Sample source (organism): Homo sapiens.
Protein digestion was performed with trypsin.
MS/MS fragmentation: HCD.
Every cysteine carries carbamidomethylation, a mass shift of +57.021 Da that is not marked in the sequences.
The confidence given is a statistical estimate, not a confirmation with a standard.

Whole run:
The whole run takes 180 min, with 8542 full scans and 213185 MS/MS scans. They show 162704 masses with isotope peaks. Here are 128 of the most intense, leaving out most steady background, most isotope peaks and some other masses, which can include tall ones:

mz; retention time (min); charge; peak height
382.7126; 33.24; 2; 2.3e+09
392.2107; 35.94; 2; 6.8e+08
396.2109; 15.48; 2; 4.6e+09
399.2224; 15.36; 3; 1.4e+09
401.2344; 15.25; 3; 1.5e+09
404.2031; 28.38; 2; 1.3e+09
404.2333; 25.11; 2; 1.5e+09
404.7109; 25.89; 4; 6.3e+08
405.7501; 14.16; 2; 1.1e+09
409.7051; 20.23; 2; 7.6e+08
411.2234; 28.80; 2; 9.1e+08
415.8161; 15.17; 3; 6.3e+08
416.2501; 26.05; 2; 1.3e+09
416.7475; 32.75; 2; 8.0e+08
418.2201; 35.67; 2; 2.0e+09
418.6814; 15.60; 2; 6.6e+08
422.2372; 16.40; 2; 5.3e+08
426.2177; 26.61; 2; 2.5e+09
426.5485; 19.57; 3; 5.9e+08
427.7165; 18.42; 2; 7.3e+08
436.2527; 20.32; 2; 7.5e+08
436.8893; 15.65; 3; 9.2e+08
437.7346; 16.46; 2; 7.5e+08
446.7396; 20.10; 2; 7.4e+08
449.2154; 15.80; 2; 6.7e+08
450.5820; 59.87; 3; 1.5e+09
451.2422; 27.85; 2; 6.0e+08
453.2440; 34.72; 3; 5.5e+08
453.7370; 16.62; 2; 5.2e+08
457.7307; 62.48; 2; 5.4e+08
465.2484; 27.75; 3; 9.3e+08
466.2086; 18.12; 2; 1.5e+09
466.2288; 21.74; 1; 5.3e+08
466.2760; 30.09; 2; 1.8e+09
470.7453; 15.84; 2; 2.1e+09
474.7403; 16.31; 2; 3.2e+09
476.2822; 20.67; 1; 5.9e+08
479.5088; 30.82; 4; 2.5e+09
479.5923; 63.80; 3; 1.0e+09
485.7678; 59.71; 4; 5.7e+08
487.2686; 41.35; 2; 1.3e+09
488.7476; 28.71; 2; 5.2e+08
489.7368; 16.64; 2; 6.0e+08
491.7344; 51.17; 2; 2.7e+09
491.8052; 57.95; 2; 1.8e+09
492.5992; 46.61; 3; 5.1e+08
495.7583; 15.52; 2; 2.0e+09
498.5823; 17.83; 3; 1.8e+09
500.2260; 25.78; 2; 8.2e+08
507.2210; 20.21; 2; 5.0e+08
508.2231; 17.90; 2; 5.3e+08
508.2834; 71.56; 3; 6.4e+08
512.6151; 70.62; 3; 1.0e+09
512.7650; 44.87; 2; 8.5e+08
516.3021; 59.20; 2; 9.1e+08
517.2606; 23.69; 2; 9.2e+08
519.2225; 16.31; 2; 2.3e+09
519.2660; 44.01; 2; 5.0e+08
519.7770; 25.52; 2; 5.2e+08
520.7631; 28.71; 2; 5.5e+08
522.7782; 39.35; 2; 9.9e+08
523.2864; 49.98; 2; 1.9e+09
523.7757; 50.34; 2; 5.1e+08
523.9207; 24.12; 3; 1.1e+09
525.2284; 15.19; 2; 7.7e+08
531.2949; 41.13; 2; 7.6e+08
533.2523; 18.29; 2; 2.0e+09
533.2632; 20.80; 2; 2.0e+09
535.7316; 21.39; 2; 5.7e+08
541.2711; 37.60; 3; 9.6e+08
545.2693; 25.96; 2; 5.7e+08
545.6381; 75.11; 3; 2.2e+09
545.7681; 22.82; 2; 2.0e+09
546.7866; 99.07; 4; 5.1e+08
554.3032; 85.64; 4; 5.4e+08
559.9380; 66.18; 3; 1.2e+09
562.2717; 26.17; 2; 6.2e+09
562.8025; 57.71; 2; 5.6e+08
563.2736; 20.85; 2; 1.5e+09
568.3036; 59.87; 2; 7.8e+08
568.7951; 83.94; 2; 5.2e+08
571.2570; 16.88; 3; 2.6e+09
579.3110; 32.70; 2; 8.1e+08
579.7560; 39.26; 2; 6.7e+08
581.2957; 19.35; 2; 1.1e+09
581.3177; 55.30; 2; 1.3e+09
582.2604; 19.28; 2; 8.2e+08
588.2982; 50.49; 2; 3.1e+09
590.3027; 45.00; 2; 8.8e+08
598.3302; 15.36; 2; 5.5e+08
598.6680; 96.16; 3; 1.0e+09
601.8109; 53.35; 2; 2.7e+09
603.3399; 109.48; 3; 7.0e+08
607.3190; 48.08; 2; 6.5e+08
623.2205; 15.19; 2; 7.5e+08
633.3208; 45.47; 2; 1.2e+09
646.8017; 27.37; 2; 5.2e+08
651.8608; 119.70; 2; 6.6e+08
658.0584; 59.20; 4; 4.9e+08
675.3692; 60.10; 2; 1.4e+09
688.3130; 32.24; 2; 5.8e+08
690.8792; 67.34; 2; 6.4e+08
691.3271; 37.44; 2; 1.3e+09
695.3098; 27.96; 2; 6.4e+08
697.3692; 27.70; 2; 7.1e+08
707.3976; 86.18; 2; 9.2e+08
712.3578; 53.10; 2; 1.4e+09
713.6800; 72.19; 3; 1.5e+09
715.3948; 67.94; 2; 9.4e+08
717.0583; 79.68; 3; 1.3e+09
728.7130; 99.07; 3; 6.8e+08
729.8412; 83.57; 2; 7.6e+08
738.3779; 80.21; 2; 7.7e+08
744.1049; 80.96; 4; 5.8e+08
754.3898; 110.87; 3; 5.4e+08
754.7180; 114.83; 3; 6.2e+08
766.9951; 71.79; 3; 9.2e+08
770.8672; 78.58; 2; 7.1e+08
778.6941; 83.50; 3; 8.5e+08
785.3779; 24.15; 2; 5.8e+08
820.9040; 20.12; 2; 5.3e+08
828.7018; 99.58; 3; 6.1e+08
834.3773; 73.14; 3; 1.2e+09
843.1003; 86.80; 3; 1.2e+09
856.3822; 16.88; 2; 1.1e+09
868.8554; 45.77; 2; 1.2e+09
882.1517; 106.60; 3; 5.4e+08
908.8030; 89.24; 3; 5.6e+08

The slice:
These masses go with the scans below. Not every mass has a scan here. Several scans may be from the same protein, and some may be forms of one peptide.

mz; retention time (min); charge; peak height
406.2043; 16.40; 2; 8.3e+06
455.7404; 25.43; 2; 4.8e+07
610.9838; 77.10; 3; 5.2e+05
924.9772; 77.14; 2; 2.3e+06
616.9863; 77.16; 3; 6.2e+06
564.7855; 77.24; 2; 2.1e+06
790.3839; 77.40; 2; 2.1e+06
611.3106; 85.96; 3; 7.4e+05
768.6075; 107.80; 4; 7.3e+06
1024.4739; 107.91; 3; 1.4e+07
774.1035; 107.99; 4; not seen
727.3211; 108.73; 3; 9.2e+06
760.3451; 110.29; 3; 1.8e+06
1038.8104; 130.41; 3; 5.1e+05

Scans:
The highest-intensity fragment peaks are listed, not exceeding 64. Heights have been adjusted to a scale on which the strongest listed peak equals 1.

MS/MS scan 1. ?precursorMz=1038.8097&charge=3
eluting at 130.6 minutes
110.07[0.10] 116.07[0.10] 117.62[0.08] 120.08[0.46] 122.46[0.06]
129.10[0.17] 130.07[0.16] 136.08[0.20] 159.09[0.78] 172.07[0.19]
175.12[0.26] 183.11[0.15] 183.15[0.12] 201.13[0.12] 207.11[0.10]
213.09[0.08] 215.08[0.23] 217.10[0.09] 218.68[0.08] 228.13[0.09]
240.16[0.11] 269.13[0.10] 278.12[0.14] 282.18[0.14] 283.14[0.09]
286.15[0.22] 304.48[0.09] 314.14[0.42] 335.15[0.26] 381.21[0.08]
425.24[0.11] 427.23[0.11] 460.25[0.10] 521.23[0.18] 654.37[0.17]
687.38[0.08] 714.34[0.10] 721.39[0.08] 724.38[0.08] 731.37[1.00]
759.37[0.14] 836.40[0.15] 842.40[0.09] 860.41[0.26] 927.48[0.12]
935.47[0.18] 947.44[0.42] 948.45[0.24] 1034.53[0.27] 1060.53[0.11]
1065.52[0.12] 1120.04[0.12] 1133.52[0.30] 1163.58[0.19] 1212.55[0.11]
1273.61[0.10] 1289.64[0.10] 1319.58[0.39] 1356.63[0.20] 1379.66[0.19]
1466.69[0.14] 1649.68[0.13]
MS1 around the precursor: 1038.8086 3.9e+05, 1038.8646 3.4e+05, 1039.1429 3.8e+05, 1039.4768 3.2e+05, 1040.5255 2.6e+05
Peaks accounted for: 175.12 -> y1, 335.15 -> y2, 521.23 -> y3, 731.37 -> y5, 860.41 -> y6, 947.44 -> y7, 1133.52 -> y8, 1319.58 -> y10, 215.08 -> b2, 314.14 -> b3, 427.23 -> b4, 836.40 -> b8, 935.47 -> b9, 1034.53 -> b10, 1163.58 -> b11, 714.34 -> y5-17, 842.40 -> y6-18, 286.15 -> a3, 172.07 -> internal GN, 110.07 -> imm(H), 159.09 -> imm(W)
Plausible peptides: {"[Carbamyl]-GNVLGNTHVVESQSGSWGEWSEPLWCR": "80%", "something else": "20%"}
From: Vitelline membrane outer layer protein 1 homolog (VMO1, Q7Z5L0), if the peptide is right

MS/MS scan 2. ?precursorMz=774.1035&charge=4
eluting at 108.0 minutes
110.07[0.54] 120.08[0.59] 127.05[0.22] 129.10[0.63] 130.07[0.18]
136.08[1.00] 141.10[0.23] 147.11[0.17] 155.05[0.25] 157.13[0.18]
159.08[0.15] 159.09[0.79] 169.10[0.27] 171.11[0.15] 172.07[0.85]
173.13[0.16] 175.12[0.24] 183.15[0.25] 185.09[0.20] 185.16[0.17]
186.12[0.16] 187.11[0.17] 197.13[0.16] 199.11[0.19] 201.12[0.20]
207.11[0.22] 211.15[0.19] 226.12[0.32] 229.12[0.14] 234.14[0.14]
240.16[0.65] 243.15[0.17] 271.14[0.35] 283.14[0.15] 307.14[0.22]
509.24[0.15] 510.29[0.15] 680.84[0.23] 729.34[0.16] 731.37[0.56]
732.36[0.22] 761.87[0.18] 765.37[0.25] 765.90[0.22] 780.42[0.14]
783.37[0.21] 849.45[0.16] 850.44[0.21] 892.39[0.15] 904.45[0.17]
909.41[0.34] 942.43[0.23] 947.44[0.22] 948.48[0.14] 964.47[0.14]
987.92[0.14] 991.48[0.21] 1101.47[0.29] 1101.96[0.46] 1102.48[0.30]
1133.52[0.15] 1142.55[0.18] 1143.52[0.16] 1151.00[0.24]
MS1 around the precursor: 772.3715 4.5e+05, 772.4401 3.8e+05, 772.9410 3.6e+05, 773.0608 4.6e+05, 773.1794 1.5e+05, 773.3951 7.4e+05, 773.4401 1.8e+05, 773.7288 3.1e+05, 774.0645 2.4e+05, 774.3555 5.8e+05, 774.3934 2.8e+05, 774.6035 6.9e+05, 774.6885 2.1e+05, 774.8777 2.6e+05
Peaks accounted for: 175.12 -> y1, 731.37 -> y5, 947.44 -> y7, 1133.52 -> y8, 1101.47 -> y18^2, 1151.00 -> y19^2, 172.07 -> b2, 271.14 -> b3, 1142.55 -> b11, 155.05 -> b2-17, 243.15 -> a3, 110.07 -> imm(H), 159.09 -> imm(W), 1101.96 -> y18^2 isotope
Plausible peptides: {"GNVLGNTHVVESQSGSWGEWSEPLWCR with a sodium ion in place of a proton (+21.982 Da); the site is not settled": "40%", "something else": "60%"}
From: Vitelline membrane outer layer protein 1 homolog (VMO1, Q7Z5L0), if the peptide is right

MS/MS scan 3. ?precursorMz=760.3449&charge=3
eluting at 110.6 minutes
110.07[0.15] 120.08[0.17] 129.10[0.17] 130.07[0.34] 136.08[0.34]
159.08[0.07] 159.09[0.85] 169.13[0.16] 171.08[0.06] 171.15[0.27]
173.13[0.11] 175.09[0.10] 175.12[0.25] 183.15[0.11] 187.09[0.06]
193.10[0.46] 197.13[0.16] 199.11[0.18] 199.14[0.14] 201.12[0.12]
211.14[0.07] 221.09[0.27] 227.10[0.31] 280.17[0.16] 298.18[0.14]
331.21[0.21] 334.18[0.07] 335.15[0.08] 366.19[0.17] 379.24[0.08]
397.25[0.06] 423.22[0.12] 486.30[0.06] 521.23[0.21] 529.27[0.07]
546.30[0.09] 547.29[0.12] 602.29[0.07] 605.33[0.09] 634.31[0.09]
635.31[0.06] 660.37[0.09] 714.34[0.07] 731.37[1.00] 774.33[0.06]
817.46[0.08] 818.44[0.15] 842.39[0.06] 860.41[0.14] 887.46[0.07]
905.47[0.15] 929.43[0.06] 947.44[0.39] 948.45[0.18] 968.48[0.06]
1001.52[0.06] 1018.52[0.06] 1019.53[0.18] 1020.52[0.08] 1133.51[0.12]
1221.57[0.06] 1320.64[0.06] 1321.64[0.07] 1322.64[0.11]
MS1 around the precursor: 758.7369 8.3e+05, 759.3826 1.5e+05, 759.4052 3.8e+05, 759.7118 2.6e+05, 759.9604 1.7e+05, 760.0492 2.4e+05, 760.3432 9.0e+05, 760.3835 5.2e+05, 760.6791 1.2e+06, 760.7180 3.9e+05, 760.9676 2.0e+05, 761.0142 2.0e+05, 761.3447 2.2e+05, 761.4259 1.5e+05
Peaks accounted for: 175.12 -> y1, 335.15 -> y2, 521.23 -> y3, 634.31 -> y4, 731.37 -> y5, 366.19 -> y5^2, 860.41 -> y6, 947.44 -> y7, 1133.51 -> y8, 199.14 -> b2, 714.34 -> y5-17, 842.39 -> y6-18, 929.43 -> y7-18, 171.15 -> a2, 159.09 -> imm(W)
Plausible peptides: {"VVESQSGSWGEWSEPLWCR": "99%"}
From: Vitelline membrane outer layer protein 1 homolog (VMO1, Q7Z5L0)

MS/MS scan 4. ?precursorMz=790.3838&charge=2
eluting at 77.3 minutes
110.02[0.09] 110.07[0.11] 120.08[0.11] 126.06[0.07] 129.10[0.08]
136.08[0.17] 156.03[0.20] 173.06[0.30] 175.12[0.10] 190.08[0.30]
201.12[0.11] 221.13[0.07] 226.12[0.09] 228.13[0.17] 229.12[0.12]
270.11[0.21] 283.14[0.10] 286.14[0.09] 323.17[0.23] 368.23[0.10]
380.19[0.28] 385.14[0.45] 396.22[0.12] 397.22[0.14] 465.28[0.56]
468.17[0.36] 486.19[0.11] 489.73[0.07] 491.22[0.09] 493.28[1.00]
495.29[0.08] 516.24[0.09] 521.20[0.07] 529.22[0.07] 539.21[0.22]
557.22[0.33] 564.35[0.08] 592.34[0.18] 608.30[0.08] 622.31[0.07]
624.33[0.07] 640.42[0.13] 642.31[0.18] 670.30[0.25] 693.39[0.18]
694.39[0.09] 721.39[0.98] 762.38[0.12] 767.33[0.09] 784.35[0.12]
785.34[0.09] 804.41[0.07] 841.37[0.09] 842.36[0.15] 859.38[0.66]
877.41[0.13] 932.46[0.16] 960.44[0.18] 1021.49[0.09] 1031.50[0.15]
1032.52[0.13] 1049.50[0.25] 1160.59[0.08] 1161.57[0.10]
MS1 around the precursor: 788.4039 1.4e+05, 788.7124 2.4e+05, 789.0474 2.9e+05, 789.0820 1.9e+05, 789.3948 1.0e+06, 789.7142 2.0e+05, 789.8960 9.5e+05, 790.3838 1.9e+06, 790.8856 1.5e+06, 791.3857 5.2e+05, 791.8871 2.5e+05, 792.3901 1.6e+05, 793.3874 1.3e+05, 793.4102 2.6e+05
Peaks accounted for: 190.08 -> y2, 859.38 -> y9, 229.12 -> b2, 608.30 -> b6, 721.39 -> b7, 173.06 -> y2-17, 286.14 -> y3-17, 841.37 -> y9-18, 842.36 -> y9-17, 201.12 -> a2, 693.39 -> a7, 270.11 -> internal PGD, 283.14 -> internal PQG, 323.17 -> internal PPQ, 380.19 -> internal PPQG, 385.14 -> internal PGDD, 396.22 -> internal PQGI, 486.19 -> internal PGDDT, 493.28 -> internal PPQGI, 557.22 -> internal PGDDTA
Plausible peptides: {"VEPPQGIPGDDTALNG": "85%", "something else": "15%"}
From: Vitelline membrane outer layer protein 1 homolog (VMO1, Q7Z5L0)

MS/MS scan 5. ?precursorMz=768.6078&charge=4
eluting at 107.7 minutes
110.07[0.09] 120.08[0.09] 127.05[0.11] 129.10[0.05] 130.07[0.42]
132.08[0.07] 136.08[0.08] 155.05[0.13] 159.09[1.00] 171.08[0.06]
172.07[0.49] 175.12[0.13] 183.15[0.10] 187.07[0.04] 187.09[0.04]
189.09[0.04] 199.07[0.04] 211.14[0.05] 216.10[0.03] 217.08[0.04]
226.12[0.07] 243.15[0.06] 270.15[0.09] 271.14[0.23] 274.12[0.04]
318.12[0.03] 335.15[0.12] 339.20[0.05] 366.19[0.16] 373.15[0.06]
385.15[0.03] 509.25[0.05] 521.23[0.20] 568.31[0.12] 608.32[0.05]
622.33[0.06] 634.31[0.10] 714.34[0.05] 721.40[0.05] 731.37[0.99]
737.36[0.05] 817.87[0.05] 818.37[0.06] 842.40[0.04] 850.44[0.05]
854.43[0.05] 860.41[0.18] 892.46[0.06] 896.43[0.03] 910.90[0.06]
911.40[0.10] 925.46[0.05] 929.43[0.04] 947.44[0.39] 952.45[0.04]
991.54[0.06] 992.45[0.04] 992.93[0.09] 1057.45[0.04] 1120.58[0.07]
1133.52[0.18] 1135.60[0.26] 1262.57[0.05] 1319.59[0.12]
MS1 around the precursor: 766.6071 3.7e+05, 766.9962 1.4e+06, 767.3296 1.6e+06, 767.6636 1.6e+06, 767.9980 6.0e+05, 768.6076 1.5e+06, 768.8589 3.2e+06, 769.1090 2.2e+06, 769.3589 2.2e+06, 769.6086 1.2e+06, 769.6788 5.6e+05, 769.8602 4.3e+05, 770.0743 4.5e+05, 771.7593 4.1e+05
Relative to scan 3, the neutral mass is about 792.39 Da heavier. Recurring here: scan 3's y2, y3, y4, y5, y5^2, y6, y7 and y8. Shifted by that mass: scan 3's b2 to 991.54 (b10 here).
Peaks accounted for: 175.12 -> y1, 335.15 -> y2, 521.23 -> y3, 634.31 -> y4, 731.37 -> y5, 366.19 -> y5^2, 860.41 -> y6, 947.44 -> y7, 1133.52 -> y8, 1262.57 -> y9, 1319.59 -> y10, 172.07 -> b2, 271.14 -> b3, 892.46 -> b9, 991.54 -> b10, 1120.58 -> b11, 318.12 -> y2-17, 714.34 -> y5-17, 842.40 -> y6-18, 929.43 -> y7-18, 155.05 -> b2-17, 896.43 -> b18-18^2, 243.15 -> a3, 183.15 -> internal PL-28, 187.07 -> internal GE, 189.09 -> internal ES-28, 199.07 -> internal ES-18, 211.14 -> internal PL, 216.10 -> internal NT, 217.08 -> internal ES, 274.12 -> internal SW, 373.15 -> internal WGE, 110.07 -> imm(H), 159.09 -> imm(W)
Plausible peptides: {"GNVLGNTHVVESQSGSWGEWSEPLWCR": "99%"}
From: Vitelline membrane outer layer protein 1 homolog (VMO1, Q7Z5L0)

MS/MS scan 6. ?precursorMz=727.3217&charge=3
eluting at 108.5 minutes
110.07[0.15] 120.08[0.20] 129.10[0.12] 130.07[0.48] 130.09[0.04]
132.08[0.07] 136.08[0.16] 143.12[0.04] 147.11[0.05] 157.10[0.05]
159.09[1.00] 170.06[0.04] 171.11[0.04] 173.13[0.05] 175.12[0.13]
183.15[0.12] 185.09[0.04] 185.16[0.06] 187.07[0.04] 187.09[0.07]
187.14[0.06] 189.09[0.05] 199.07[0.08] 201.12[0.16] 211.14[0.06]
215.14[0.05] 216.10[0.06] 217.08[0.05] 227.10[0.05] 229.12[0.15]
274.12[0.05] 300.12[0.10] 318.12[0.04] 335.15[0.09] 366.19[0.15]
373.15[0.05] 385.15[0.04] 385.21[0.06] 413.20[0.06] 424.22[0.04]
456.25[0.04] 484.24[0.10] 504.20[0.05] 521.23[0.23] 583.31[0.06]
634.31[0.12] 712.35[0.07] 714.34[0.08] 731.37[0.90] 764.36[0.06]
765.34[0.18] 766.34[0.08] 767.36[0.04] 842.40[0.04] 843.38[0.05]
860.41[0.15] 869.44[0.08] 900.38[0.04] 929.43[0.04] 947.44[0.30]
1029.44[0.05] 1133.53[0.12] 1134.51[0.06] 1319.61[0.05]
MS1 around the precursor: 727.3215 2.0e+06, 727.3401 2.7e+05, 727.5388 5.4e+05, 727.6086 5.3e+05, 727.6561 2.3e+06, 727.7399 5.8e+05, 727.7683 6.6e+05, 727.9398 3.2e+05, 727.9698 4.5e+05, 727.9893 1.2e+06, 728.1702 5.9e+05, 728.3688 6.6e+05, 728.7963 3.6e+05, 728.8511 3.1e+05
Relative to scan 3, this peptide measures about 99.07 Da lighter. Shared peaks include scan 3's y2, y3, y4, y5, y5^2, y6, y7 and y8.
Peaks accounted for: 175.12 -> y1, 335.15 -> y2, 521.23 -> y3, 634.31 -> y4, 731.37 -> y5, 366.19 -> y5^2, 860.41 -> y6, 947.44 -> y7, 1133.53 -> y8, 229.12 -> b2, 318.12 -> y2-17, 504.20 -> y3-17, 714.34 -> y5-17, 842.40 -> y6-18, 929.43 -> y7-18, 900.38 -> b9-18, 1029.44 -> b10-18, 201.12 -> a2, 183.15 -> internal PL-28, 187.07 -> internal GE, 189.09 -> internal ES-28, 199.07 -> internal ES-18, 211.14 -> internal PL, 216.10 -> internal SQ, 217.08 -> internal ES, 227.10 -> internal EP, 274.12 -> internal SW, 373.15 -> internal WGE, 159.09 -> imm(W)
Plausible peptides: {"VESQSGSWGEWSEPLWCR": "99%"}
From: Vitelline membrane outer layer protein 1 homolog (VMO1, Q7Z5L0)

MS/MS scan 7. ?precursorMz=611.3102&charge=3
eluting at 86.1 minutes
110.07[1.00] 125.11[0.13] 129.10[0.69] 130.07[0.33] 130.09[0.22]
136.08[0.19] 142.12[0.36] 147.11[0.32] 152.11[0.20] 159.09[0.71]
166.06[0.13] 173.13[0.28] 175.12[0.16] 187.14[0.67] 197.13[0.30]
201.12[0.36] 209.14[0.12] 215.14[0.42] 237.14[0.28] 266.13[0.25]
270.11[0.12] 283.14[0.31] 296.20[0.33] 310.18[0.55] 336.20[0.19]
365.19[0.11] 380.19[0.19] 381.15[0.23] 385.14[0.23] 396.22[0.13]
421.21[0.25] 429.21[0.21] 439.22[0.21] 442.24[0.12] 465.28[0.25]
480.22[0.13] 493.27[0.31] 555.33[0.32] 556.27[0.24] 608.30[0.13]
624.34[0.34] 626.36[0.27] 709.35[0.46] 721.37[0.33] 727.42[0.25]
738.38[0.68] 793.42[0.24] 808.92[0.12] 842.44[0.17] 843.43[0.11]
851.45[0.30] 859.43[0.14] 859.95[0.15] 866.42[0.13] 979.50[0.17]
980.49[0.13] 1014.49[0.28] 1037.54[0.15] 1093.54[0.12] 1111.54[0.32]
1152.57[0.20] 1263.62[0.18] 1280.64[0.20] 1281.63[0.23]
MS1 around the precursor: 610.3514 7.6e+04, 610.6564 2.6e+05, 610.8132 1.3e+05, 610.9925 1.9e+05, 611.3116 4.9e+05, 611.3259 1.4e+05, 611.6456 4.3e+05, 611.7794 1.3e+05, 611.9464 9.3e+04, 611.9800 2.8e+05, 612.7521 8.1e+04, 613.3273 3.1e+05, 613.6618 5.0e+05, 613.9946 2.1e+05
Compared with scan 4, the neutral mass is about 252.16 Da heavier. Recurring here: that scan's b6. Shifted by that mass: that scan's y2 to 442.24 (y4 here), y9 to 1111.54 (y11 here).
Peaks accounted for: 175.12 -> y1, 442.24 -> y4, 555.33 -> y5, 626.36 -> y6, 727.42 -> y7, 842.44 -> y8, 1014.49 -> y10, 1111.54 -> y11, 556.27 -> y11^2, 1281.63 -> y13, 608.30 -> b6, 1093.54 -> y11-18, 1263.62 -> y13-18, 201.12 -> a2, 270.11 -> internal PGD, 283.14 -> internal PQG, 380.19 -> internal PPQG, 385.14 -> internal PGDD, 396.22 -> internal PQGI
Plausible peptides: {"VEPPQGIPGDDTALN[Ammonia-loss]GIR": "70%", "something else": "30%"}
From: Vitelline membrane outer layer protein 1 homolog (VMO1, Q7Z5L0), if the peptide is right

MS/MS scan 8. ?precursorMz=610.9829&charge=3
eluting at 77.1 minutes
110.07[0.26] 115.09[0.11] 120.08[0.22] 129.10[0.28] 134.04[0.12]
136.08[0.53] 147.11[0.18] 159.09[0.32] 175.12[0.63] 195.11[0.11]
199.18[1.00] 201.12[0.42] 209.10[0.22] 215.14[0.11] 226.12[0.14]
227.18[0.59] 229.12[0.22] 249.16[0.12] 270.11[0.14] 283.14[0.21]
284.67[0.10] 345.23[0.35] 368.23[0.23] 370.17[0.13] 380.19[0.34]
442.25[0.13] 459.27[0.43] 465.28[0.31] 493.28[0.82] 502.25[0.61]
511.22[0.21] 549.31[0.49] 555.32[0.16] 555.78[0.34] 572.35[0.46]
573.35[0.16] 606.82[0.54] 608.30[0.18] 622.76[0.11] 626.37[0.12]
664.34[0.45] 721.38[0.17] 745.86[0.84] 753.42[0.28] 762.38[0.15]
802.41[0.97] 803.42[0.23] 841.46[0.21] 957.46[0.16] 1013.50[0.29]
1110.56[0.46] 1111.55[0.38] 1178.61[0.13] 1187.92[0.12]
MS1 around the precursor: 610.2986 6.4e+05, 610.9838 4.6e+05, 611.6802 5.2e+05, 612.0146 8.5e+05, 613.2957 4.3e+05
Relative to scan 4, this peptide measures about 251.17 Da heavier. The peaks in common include that scan's b2, b6 and b7. Moved by the same mass: that scan's y9 to 1110.56 (y11 here).
Peaks accounted for: 175.12 -> y1, 345.23 -> y3, 459.27 -> y4, 572.35 -> y5, 841.46 -> y8, 1013.50 -> y10, 1110.56 -> y11, 555.78 -> y11^2, 229.12 -> b2, 608.30 -> b6, 721.38 -> b7, 442.25 -> y4-17, 555.32 -> y5-17, 626.37 -> y6-17, 201.12 -> a2, 270.11 -> internal PGD, 283.14 -> internal PQG, 380.19 -> internal PPQG, 493.28 -> internal PPQGI
Plausible peptides: {"VEPPQGIPGDDT[Dehydrated]ALNGIR": "50%", "VEPPQGIPGDD[Dehydrated]TALNGIR": "35%", "something else": "15%"}
From: Vitelline membrane outer layer protein 1 homolog (VMO1, Q7Z5L0)

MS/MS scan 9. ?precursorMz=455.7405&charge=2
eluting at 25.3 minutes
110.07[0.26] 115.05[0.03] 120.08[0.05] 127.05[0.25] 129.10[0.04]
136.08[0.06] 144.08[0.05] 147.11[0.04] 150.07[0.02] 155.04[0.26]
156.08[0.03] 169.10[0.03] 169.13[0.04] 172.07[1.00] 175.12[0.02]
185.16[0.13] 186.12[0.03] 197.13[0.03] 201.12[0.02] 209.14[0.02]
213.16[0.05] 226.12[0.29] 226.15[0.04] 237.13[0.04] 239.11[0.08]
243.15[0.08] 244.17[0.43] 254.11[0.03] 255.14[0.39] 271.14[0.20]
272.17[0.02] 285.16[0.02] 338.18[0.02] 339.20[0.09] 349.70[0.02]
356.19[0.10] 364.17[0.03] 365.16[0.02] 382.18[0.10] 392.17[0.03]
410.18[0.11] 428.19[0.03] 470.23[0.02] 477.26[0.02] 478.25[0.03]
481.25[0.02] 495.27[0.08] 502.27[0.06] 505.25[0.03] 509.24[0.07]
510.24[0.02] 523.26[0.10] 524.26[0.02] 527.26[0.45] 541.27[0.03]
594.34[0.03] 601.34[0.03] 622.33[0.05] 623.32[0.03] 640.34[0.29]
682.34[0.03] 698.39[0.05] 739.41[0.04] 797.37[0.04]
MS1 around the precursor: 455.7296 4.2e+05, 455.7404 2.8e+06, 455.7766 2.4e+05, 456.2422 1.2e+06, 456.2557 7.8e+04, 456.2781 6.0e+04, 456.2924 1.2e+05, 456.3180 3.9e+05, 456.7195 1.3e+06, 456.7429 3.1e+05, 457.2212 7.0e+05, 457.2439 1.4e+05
Peaks accounted for: 255.14 -> y2, 356.19 -> y3, 470.23 -> y4, 527.26 -> y5, 640.34 -> y6, 739.41 -> y7, 172.07 -> b2, 271.14 -> b3, 237.13 -> y2-18, 338.18 -> y3-18, 509.24 -> y5-18, 622.33 -> y6-18, 623.32 -> y6-17, 155.04 -> b2-17, 254.11 -> b3-17, 144.08 -> a2, 243.15 -> a3, 185.16 -> internal VL-28, 213.16 -> internal VL, 239.11 -> internal TH, 285.16 -> internal LGN, 410.18 -> internal GNTH, 110.07 -> imm(H)
Plausible peptides: {"GNVLGNTHV": "99%"}
From: Vitelline membrane outer layer protein 1 homolog (VMO1, Q7Z5L0)

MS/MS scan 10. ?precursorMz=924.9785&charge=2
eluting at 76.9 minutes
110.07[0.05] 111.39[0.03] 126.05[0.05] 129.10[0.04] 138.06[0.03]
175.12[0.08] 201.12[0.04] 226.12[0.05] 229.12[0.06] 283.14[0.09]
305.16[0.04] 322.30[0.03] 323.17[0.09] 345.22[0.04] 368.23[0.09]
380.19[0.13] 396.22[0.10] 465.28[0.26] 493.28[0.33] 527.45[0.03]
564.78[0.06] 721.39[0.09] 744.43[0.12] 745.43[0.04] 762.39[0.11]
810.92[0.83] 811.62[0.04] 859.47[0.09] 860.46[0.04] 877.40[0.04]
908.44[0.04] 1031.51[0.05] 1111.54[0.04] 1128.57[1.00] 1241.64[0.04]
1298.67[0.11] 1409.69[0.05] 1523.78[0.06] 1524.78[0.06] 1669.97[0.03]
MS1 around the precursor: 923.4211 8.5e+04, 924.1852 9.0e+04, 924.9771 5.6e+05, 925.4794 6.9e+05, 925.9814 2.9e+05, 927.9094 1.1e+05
Compared with scan 4, the neutral mass is about 269.19 Da heavier. Shared peaks include scan 4's b2 and b7. Shifted by that mass: that scan's y9 to 1128.57 (y11 here).
Peaks accounted for: 175.12 -> y1, 345.22 -> y3, 744.43 -> y7, 859.47 -> y8, 1031.51 -> y10, 1128.57 -> y11, 564.78 -> y11^2, 1241.64 -> y12, 1298.67 -> y13, 1523.78 -> y15, 762.39 -> y15^2, 810.92 -> y16^2, 229.12 -> b2, 721.39 -> b7, 1111.54 -> y11-17, 1409.69 -> y14-17, 201.12 -> a2, 226.12 -> internal PQ, 283.14 -> internal PQG, 323.17 -> internal PPQ, 380.19 -> internal PPQG, 396.22 -> internal PQGI, 493.28 -> internal PPQGI, 1524.78 -> y15 isotope
Plausible peptides: {"VEPPQGIPGDDTALNGIR": "99%"}
From: Vitelline membrane outer layer protein 1 homolog (VMO1, Q7Z5L0)

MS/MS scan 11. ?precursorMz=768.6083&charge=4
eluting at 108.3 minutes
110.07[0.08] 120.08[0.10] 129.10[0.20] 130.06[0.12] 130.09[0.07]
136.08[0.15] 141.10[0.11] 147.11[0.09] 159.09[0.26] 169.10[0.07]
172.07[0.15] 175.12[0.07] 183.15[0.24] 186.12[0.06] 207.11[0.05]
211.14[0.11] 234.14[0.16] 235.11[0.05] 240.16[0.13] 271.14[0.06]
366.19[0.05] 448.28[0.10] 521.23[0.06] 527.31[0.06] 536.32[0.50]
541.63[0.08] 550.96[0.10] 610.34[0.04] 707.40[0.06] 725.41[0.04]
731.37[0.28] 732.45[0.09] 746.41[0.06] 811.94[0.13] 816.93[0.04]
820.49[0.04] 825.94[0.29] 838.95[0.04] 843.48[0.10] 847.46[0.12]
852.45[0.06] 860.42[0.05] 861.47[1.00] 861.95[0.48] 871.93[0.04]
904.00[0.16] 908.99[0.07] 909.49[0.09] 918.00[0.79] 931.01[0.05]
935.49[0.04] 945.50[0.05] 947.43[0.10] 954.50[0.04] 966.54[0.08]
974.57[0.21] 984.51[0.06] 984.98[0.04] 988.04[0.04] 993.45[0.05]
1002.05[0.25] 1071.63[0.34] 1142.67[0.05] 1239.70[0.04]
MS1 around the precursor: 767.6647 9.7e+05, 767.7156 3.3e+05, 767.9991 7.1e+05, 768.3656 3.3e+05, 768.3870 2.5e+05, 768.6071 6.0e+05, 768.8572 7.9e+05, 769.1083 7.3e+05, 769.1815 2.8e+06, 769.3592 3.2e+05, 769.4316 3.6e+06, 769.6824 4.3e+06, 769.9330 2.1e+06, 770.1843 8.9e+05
Same precursor as scan 5. Shared peaks include scan 5's b2, b3, y1, y3, y5, y5^2 and y7.
Peaks accounted for: 175.12 -> y1, 521.23 -> y3, 731.37 -> y5, 366.19 -> y5^2, 947.43 -> y7, 172.07 -> b2, 271.14 -> b3, 110.07 -> imm(H), 159.09 -> imm(W)
Plausible peptides: {"GNVLGNTHVVESQSGSWGEWSEPLWCR": "90%"}
From: Vitelline membrane outer layer protein 1 homolog (VMO1, Q7Z5L0)

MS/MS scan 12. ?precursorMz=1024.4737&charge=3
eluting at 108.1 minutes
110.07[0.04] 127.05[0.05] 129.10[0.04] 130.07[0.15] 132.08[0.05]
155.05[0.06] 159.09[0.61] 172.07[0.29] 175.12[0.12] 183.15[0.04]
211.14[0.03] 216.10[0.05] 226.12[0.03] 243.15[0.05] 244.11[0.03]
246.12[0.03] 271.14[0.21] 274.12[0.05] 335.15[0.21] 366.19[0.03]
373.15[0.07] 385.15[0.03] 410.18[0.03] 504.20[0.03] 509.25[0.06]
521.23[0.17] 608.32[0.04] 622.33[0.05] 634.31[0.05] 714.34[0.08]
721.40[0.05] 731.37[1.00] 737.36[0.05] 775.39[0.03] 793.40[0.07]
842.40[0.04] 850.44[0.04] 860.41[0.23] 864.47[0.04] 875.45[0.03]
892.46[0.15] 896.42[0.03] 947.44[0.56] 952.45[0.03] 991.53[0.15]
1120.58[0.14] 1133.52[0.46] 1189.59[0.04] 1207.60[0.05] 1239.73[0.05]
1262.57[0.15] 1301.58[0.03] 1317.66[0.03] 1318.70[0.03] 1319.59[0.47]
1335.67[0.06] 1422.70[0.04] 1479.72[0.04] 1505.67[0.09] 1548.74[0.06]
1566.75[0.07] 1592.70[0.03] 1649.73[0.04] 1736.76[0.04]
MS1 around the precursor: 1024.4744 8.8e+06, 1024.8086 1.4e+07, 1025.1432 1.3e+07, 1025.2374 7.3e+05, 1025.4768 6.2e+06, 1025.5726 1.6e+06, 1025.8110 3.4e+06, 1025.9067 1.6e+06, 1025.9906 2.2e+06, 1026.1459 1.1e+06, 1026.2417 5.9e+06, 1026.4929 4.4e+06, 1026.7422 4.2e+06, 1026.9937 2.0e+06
Same neutral mass as scan 5, at another charge and at about the same time. The peaks in common include that scan's y4, y5, y5^2, y6, y7, y8, y9 and y10.
Peaks accounted for: 175.12 -> y1, 335.15 -> y2, 521.23 -> y3, 634.31 -> y4, 731.37 -> y5, 366.19 -> y5^2, 860.41 -> y6, 947.44 -> y7, 1133.52 -> y8, 1262.57 -> y9, 1319.59 -> y10, 1505.67 -> y11, 1592.70 -> y12, 1649.73 -> y13, 1736.76 -> y14, 172.07 -> b2, 271.14 -> b3, 793.40 -> b8, 892.46 -> b9, 991.53 -> b10, 1120.58 -> b11, 1207.60 -> b12, 1335.67 -> b13, 1422.70 -> b14, 1479.72 -> b15, 1566.75 -> b16, 504.20 -> y3-17, 714.34 -> y5-17, 842.40 -> y6-18, 1301.58 -> y10-18, 155.05 -> b2-17, 775.39 -> b8-18, 875.45 -> b9-17, 1189.59 -> b12-18, 1317.66 -> b13-18, 1548.74 -> b16-18, 896.42 -> b18-18^2, 243.15 -> a3, 864.47 -> a9, 183.15 -> internal PL-28, 211.14 -> internal PL, 216.10 -> internal NT, 244.11 -> internal WG, 246.12 -> internal SW-28, 274.12 -> internal SW, 373.15 -> internal WGE, 410.18 -> internal GNTH, 110.07 -> imm(H), 159.09 -> imm(W)
Plausible peptides: {"GNVLGNTHVVESQSGSWGEWSEPLWCR": "99%"}
From: Vitelline membrane outer layer protein 1 homolog (VMO1, Q7Z5L0)

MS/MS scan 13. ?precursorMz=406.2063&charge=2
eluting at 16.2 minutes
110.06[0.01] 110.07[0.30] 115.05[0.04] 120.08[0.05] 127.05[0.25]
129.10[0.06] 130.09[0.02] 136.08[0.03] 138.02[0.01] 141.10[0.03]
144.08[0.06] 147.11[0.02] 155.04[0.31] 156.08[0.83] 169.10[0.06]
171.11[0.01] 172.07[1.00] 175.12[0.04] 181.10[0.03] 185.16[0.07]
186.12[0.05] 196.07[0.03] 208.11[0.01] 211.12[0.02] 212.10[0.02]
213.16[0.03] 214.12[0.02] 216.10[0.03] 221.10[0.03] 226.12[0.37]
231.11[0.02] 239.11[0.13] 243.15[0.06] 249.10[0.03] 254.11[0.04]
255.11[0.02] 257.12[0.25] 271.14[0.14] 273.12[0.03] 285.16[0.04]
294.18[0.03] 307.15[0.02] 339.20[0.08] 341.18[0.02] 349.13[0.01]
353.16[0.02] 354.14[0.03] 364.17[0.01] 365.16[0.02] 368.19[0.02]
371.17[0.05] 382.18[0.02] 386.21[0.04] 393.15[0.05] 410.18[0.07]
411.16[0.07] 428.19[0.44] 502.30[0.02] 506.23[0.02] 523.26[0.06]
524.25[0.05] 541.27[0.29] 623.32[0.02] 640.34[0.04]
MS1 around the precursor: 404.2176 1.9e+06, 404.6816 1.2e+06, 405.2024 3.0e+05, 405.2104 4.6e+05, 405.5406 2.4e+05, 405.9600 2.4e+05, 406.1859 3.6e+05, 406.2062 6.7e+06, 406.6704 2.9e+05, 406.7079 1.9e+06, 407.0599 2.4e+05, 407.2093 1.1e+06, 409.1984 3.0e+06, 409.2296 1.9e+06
Relative to scan 9, this peptide measures about 99.07 Da lighter. Shared peaks include that scan's b2 and b3. Moved by the same mass: scan 9's y2 to 156.08 (y1 here), y3 to 257.12 (y2 here), y4 to 371.17 (y3 here), y5 to 428.19 (y4 here), y6 to 541.27 (y5 here).
Peaks accounted for: 156.08 -> y1, 257.12 -> y2, 371.17 -> y3, 428.19 -> y4, 541.27 -> y5, 640.34 -> y6, 172.07 -> b2, 271.14 -> b3, 239.11 -> y2-18, 353.16 -> y3-18, 354.14 -> y3-17, 410.18 -> y4-18, 411.16 -> y4-17, 523.26 -> y5-18, 524.25 -> y5-17, 623.32 -> y6-17, 155.04 -> b2-17, 254.11 -> b3-17, 144.08 -> a2, 243.15 -> a3, 171.11 -> internal LG, 185.16 -> internal VL-28, 186.12 -> internal NV-28, 213.16 -> internal VL, 214.12 -> internal NV, 216.10 -> internal NT, 255.11 -> internal GNT-18, 273.12 -> internal GNT, 285.16 -> internal LGN, 386.21 -> internal LGNT, 110.07 -> imm(H)
Plausible peptides: {"GNVLGNTH": "99%"}
From: Vitelline membrane outer layer protein 1 homolog (VMO1, Q7Z5L0)

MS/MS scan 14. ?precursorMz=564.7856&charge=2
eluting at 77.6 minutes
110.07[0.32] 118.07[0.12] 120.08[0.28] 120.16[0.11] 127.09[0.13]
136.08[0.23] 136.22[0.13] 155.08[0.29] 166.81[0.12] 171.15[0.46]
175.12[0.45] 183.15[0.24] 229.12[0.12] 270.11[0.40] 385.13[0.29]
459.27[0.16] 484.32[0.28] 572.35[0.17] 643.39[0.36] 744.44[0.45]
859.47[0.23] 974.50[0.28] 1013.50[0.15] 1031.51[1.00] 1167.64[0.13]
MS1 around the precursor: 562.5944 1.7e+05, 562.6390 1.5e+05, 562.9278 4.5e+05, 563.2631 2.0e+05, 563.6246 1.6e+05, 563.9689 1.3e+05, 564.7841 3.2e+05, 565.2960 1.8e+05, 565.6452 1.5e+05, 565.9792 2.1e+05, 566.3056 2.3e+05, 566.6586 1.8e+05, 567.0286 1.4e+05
Against scan 10, the neutral mass is about 720.39 Da lighter. Recurring here: scan 10's y1, y7, y8 and y10.
Peaks accounted for: 175.12 -> y1, 459.27 -> y4, 572.35 -> y5, 643.39 -> y6, 744.44 -> y7, 859.47 -> y8, 974.50 -> y9, 1031.51 -> y10, 155.08 -> b2, 270.11 -> b3, 385.13 -> b4, 1013.50 -> y10-18, 127.09 -> a2
Plausible peptides: {"PGDDTALNGIR": "99%"}
From: Vitelline membrane outer layer protein 1 homolog (VMO1, Q7Z5L0)

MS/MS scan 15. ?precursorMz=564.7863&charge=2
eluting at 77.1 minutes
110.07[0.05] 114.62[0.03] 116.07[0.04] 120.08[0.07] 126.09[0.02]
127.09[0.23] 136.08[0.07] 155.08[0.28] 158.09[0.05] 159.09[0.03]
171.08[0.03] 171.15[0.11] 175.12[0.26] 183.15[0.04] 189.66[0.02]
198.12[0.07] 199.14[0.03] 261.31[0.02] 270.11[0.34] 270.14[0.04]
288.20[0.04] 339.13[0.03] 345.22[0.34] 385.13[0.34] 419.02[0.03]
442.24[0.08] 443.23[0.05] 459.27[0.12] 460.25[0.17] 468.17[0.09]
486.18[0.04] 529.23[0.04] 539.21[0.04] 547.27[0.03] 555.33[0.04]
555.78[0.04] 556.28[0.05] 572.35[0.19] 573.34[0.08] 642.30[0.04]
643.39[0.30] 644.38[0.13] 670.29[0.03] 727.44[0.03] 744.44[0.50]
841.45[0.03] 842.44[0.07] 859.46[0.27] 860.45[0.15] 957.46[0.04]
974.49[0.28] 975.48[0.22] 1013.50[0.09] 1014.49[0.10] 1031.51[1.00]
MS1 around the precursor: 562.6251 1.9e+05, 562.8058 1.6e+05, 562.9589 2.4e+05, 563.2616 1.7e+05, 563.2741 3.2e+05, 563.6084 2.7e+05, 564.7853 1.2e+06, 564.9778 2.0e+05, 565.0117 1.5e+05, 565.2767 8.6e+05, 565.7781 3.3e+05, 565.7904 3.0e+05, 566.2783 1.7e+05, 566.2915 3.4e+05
Same precursor as scan 14. Shared peaks include that scan's y1, y4, y5, y6, y7, y8, y9 and y10.
Peaks accounted for: 175.12 -> y1, 288.20 -> y2, 345.22 -> y3, 459.27 -> y4, 572.35 -> y5, 643.39 -> y6, 744.44 -> y7, 859.46 -> y8, 974.49 -> y9, 1031.51 -> y10, 155.08 -> b2, 270.11 -> b3, 385.13 -> b4, 486.18 -> b5, 158.09 -> y1-17, 442.24 -> y4-17, 555.33 -> y5-17, 841.45 -> y8-18, 842.44 -> y8-17, 957.46 -> y9-17, 1013.50 -> y10-18, 1014.49 -> y10-17, 468.17 -> b5-18, 539.21 -> b6-18, 127.09 -> a2, 555.78 -> parent-18^2
Plausible peptides: {"PGDDTALNGIR": "99%"}
From: Vitelline membrane outer layer protein 1 homolog (VMO1, Q7Z5L0)

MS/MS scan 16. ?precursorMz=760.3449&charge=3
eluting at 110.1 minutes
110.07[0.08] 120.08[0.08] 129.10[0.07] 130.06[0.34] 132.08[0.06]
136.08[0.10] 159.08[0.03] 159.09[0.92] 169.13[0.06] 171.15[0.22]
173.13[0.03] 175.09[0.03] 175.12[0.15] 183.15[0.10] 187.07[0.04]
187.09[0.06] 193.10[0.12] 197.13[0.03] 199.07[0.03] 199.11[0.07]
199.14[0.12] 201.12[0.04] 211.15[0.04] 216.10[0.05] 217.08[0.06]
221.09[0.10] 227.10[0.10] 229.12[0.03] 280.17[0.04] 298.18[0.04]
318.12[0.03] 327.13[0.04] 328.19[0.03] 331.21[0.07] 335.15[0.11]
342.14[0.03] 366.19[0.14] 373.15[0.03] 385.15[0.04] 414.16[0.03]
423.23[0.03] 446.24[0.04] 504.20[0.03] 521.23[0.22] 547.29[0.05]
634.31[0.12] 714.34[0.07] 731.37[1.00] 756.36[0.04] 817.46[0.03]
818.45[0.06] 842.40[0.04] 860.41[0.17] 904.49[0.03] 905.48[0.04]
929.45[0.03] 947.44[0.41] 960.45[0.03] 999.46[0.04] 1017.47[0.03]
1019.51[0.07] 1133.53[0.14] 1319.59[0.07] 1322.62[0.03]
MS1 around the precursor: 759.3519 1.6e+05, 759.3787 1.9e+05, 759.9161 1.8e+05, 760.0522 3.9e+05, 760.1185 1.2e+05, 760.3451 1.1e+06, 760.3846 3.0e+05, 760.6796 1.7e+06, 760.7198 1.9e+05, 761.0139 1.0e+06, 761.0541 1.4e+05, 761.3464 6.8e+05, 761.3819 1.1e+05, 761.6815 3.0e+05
The same precursor as scan 3. Shared peaks include that scan's y2, y3, y4, y5, y5^2, y6, y7 and y8.
Peaks accounted for: 175.12 -> y1, 335.15 -> y2, 521.23 -> y3, 634.31 -> y4, 731.37 -> y5, 366.19 -> y5^2, 860.41 -> y6, 947.44 -> y7, 1133.53 -> y8, 1319.59 -> y10, 199.14 -> b2, 328.19 -> b3, 960.45 -> b9, 1017.47 -> b10, 318.12 -> y2-17, 504.20 -> y3-17, 714.34 -> y5-17, 842.40 -> y6-18, 756.36 -> b8-18, 999.46 -> b10-18, 171.15 -> a2, 159.08 -> internal GE-28, 183.15 -> internal PL-28, 187.07 -> internal GE, 199.07 -> internal ES-18, 199.11 -> internal EP-28, 201.12 -> internal VE-28, 211.15 -> internal PL, 216.10 -> internal SQ, 217.08 -> internal ES, 227.10 -> internal EP, 229.12 -> internal VE, 373.15 -> internal WGE, 159.09 -> imm(W)
Plausible peptides: {"VVESQSGSWGEWSEPLWCR": "99%"}
From: Vitelline membrane outer layer protein 1 homolog (VMO1, Q7Z5L0)

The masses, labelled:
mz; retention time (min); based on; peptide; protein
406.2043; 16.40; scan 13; GNVLGNTH; VMO1
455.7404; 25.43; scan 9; GNVLGNTHV; VMO1
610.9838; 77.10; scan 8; VEPPQGIPGDDT[Dehydrated]ALNGIR (site uncertain); VMO1
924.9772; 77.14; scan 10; VEPPQGIPGDDTALNGIR; VMO1
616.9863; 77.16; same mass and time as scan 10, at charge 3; VEPPQGIPGDDTALNGIR; VMO1
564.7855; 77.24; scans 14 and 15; PGDDTALNGIR; VMO1
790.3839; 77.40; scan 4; VEPPQGIPGDDTALNG; VMO1
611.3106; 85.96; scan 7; VEPPQGIPGDDTALN[Ammonia-loss]GIR (uncertain); VMO1, if the peptide is right
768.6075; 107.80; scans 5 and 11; GNVLGNTHVVESQSGSWGEWSEPLWCR; VMO1
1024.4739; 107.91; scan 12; GNVLGNTHVVESQSGSWGEWSEPLWCR; VMO1
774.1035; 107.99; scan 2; GNVLGNTHVVESQSGSWGEWSEPLWCR + a sodium ion in place of a proton (+21.982 Da) (site open) (only a guess); VMO1, if the peptide is right
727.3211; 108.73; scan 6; VESQSGSWGEWSEPLWCR; VMO1
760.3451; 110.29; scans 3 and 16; VVESQSGSWGEWSEPLWCR; VMO1
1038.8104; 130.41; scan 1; [Carbamyl]-GNVLGNTHVVESQSGSWGEWSEPLWCR (uncertain); VMO1, if the peptide is right

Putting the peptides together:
- Scans 3, 4, 5, 6, 8, 9, 10, 11, 12, 13, 14, 15 and 16: 8 peptides of Vitelline membrane outer layer protein 1 homolog (VMO1, Q7Z5L0). These scans cover residues 66-83 and 89-115 of its 202 residues. Scans 1, 2 and 7 may belong here too.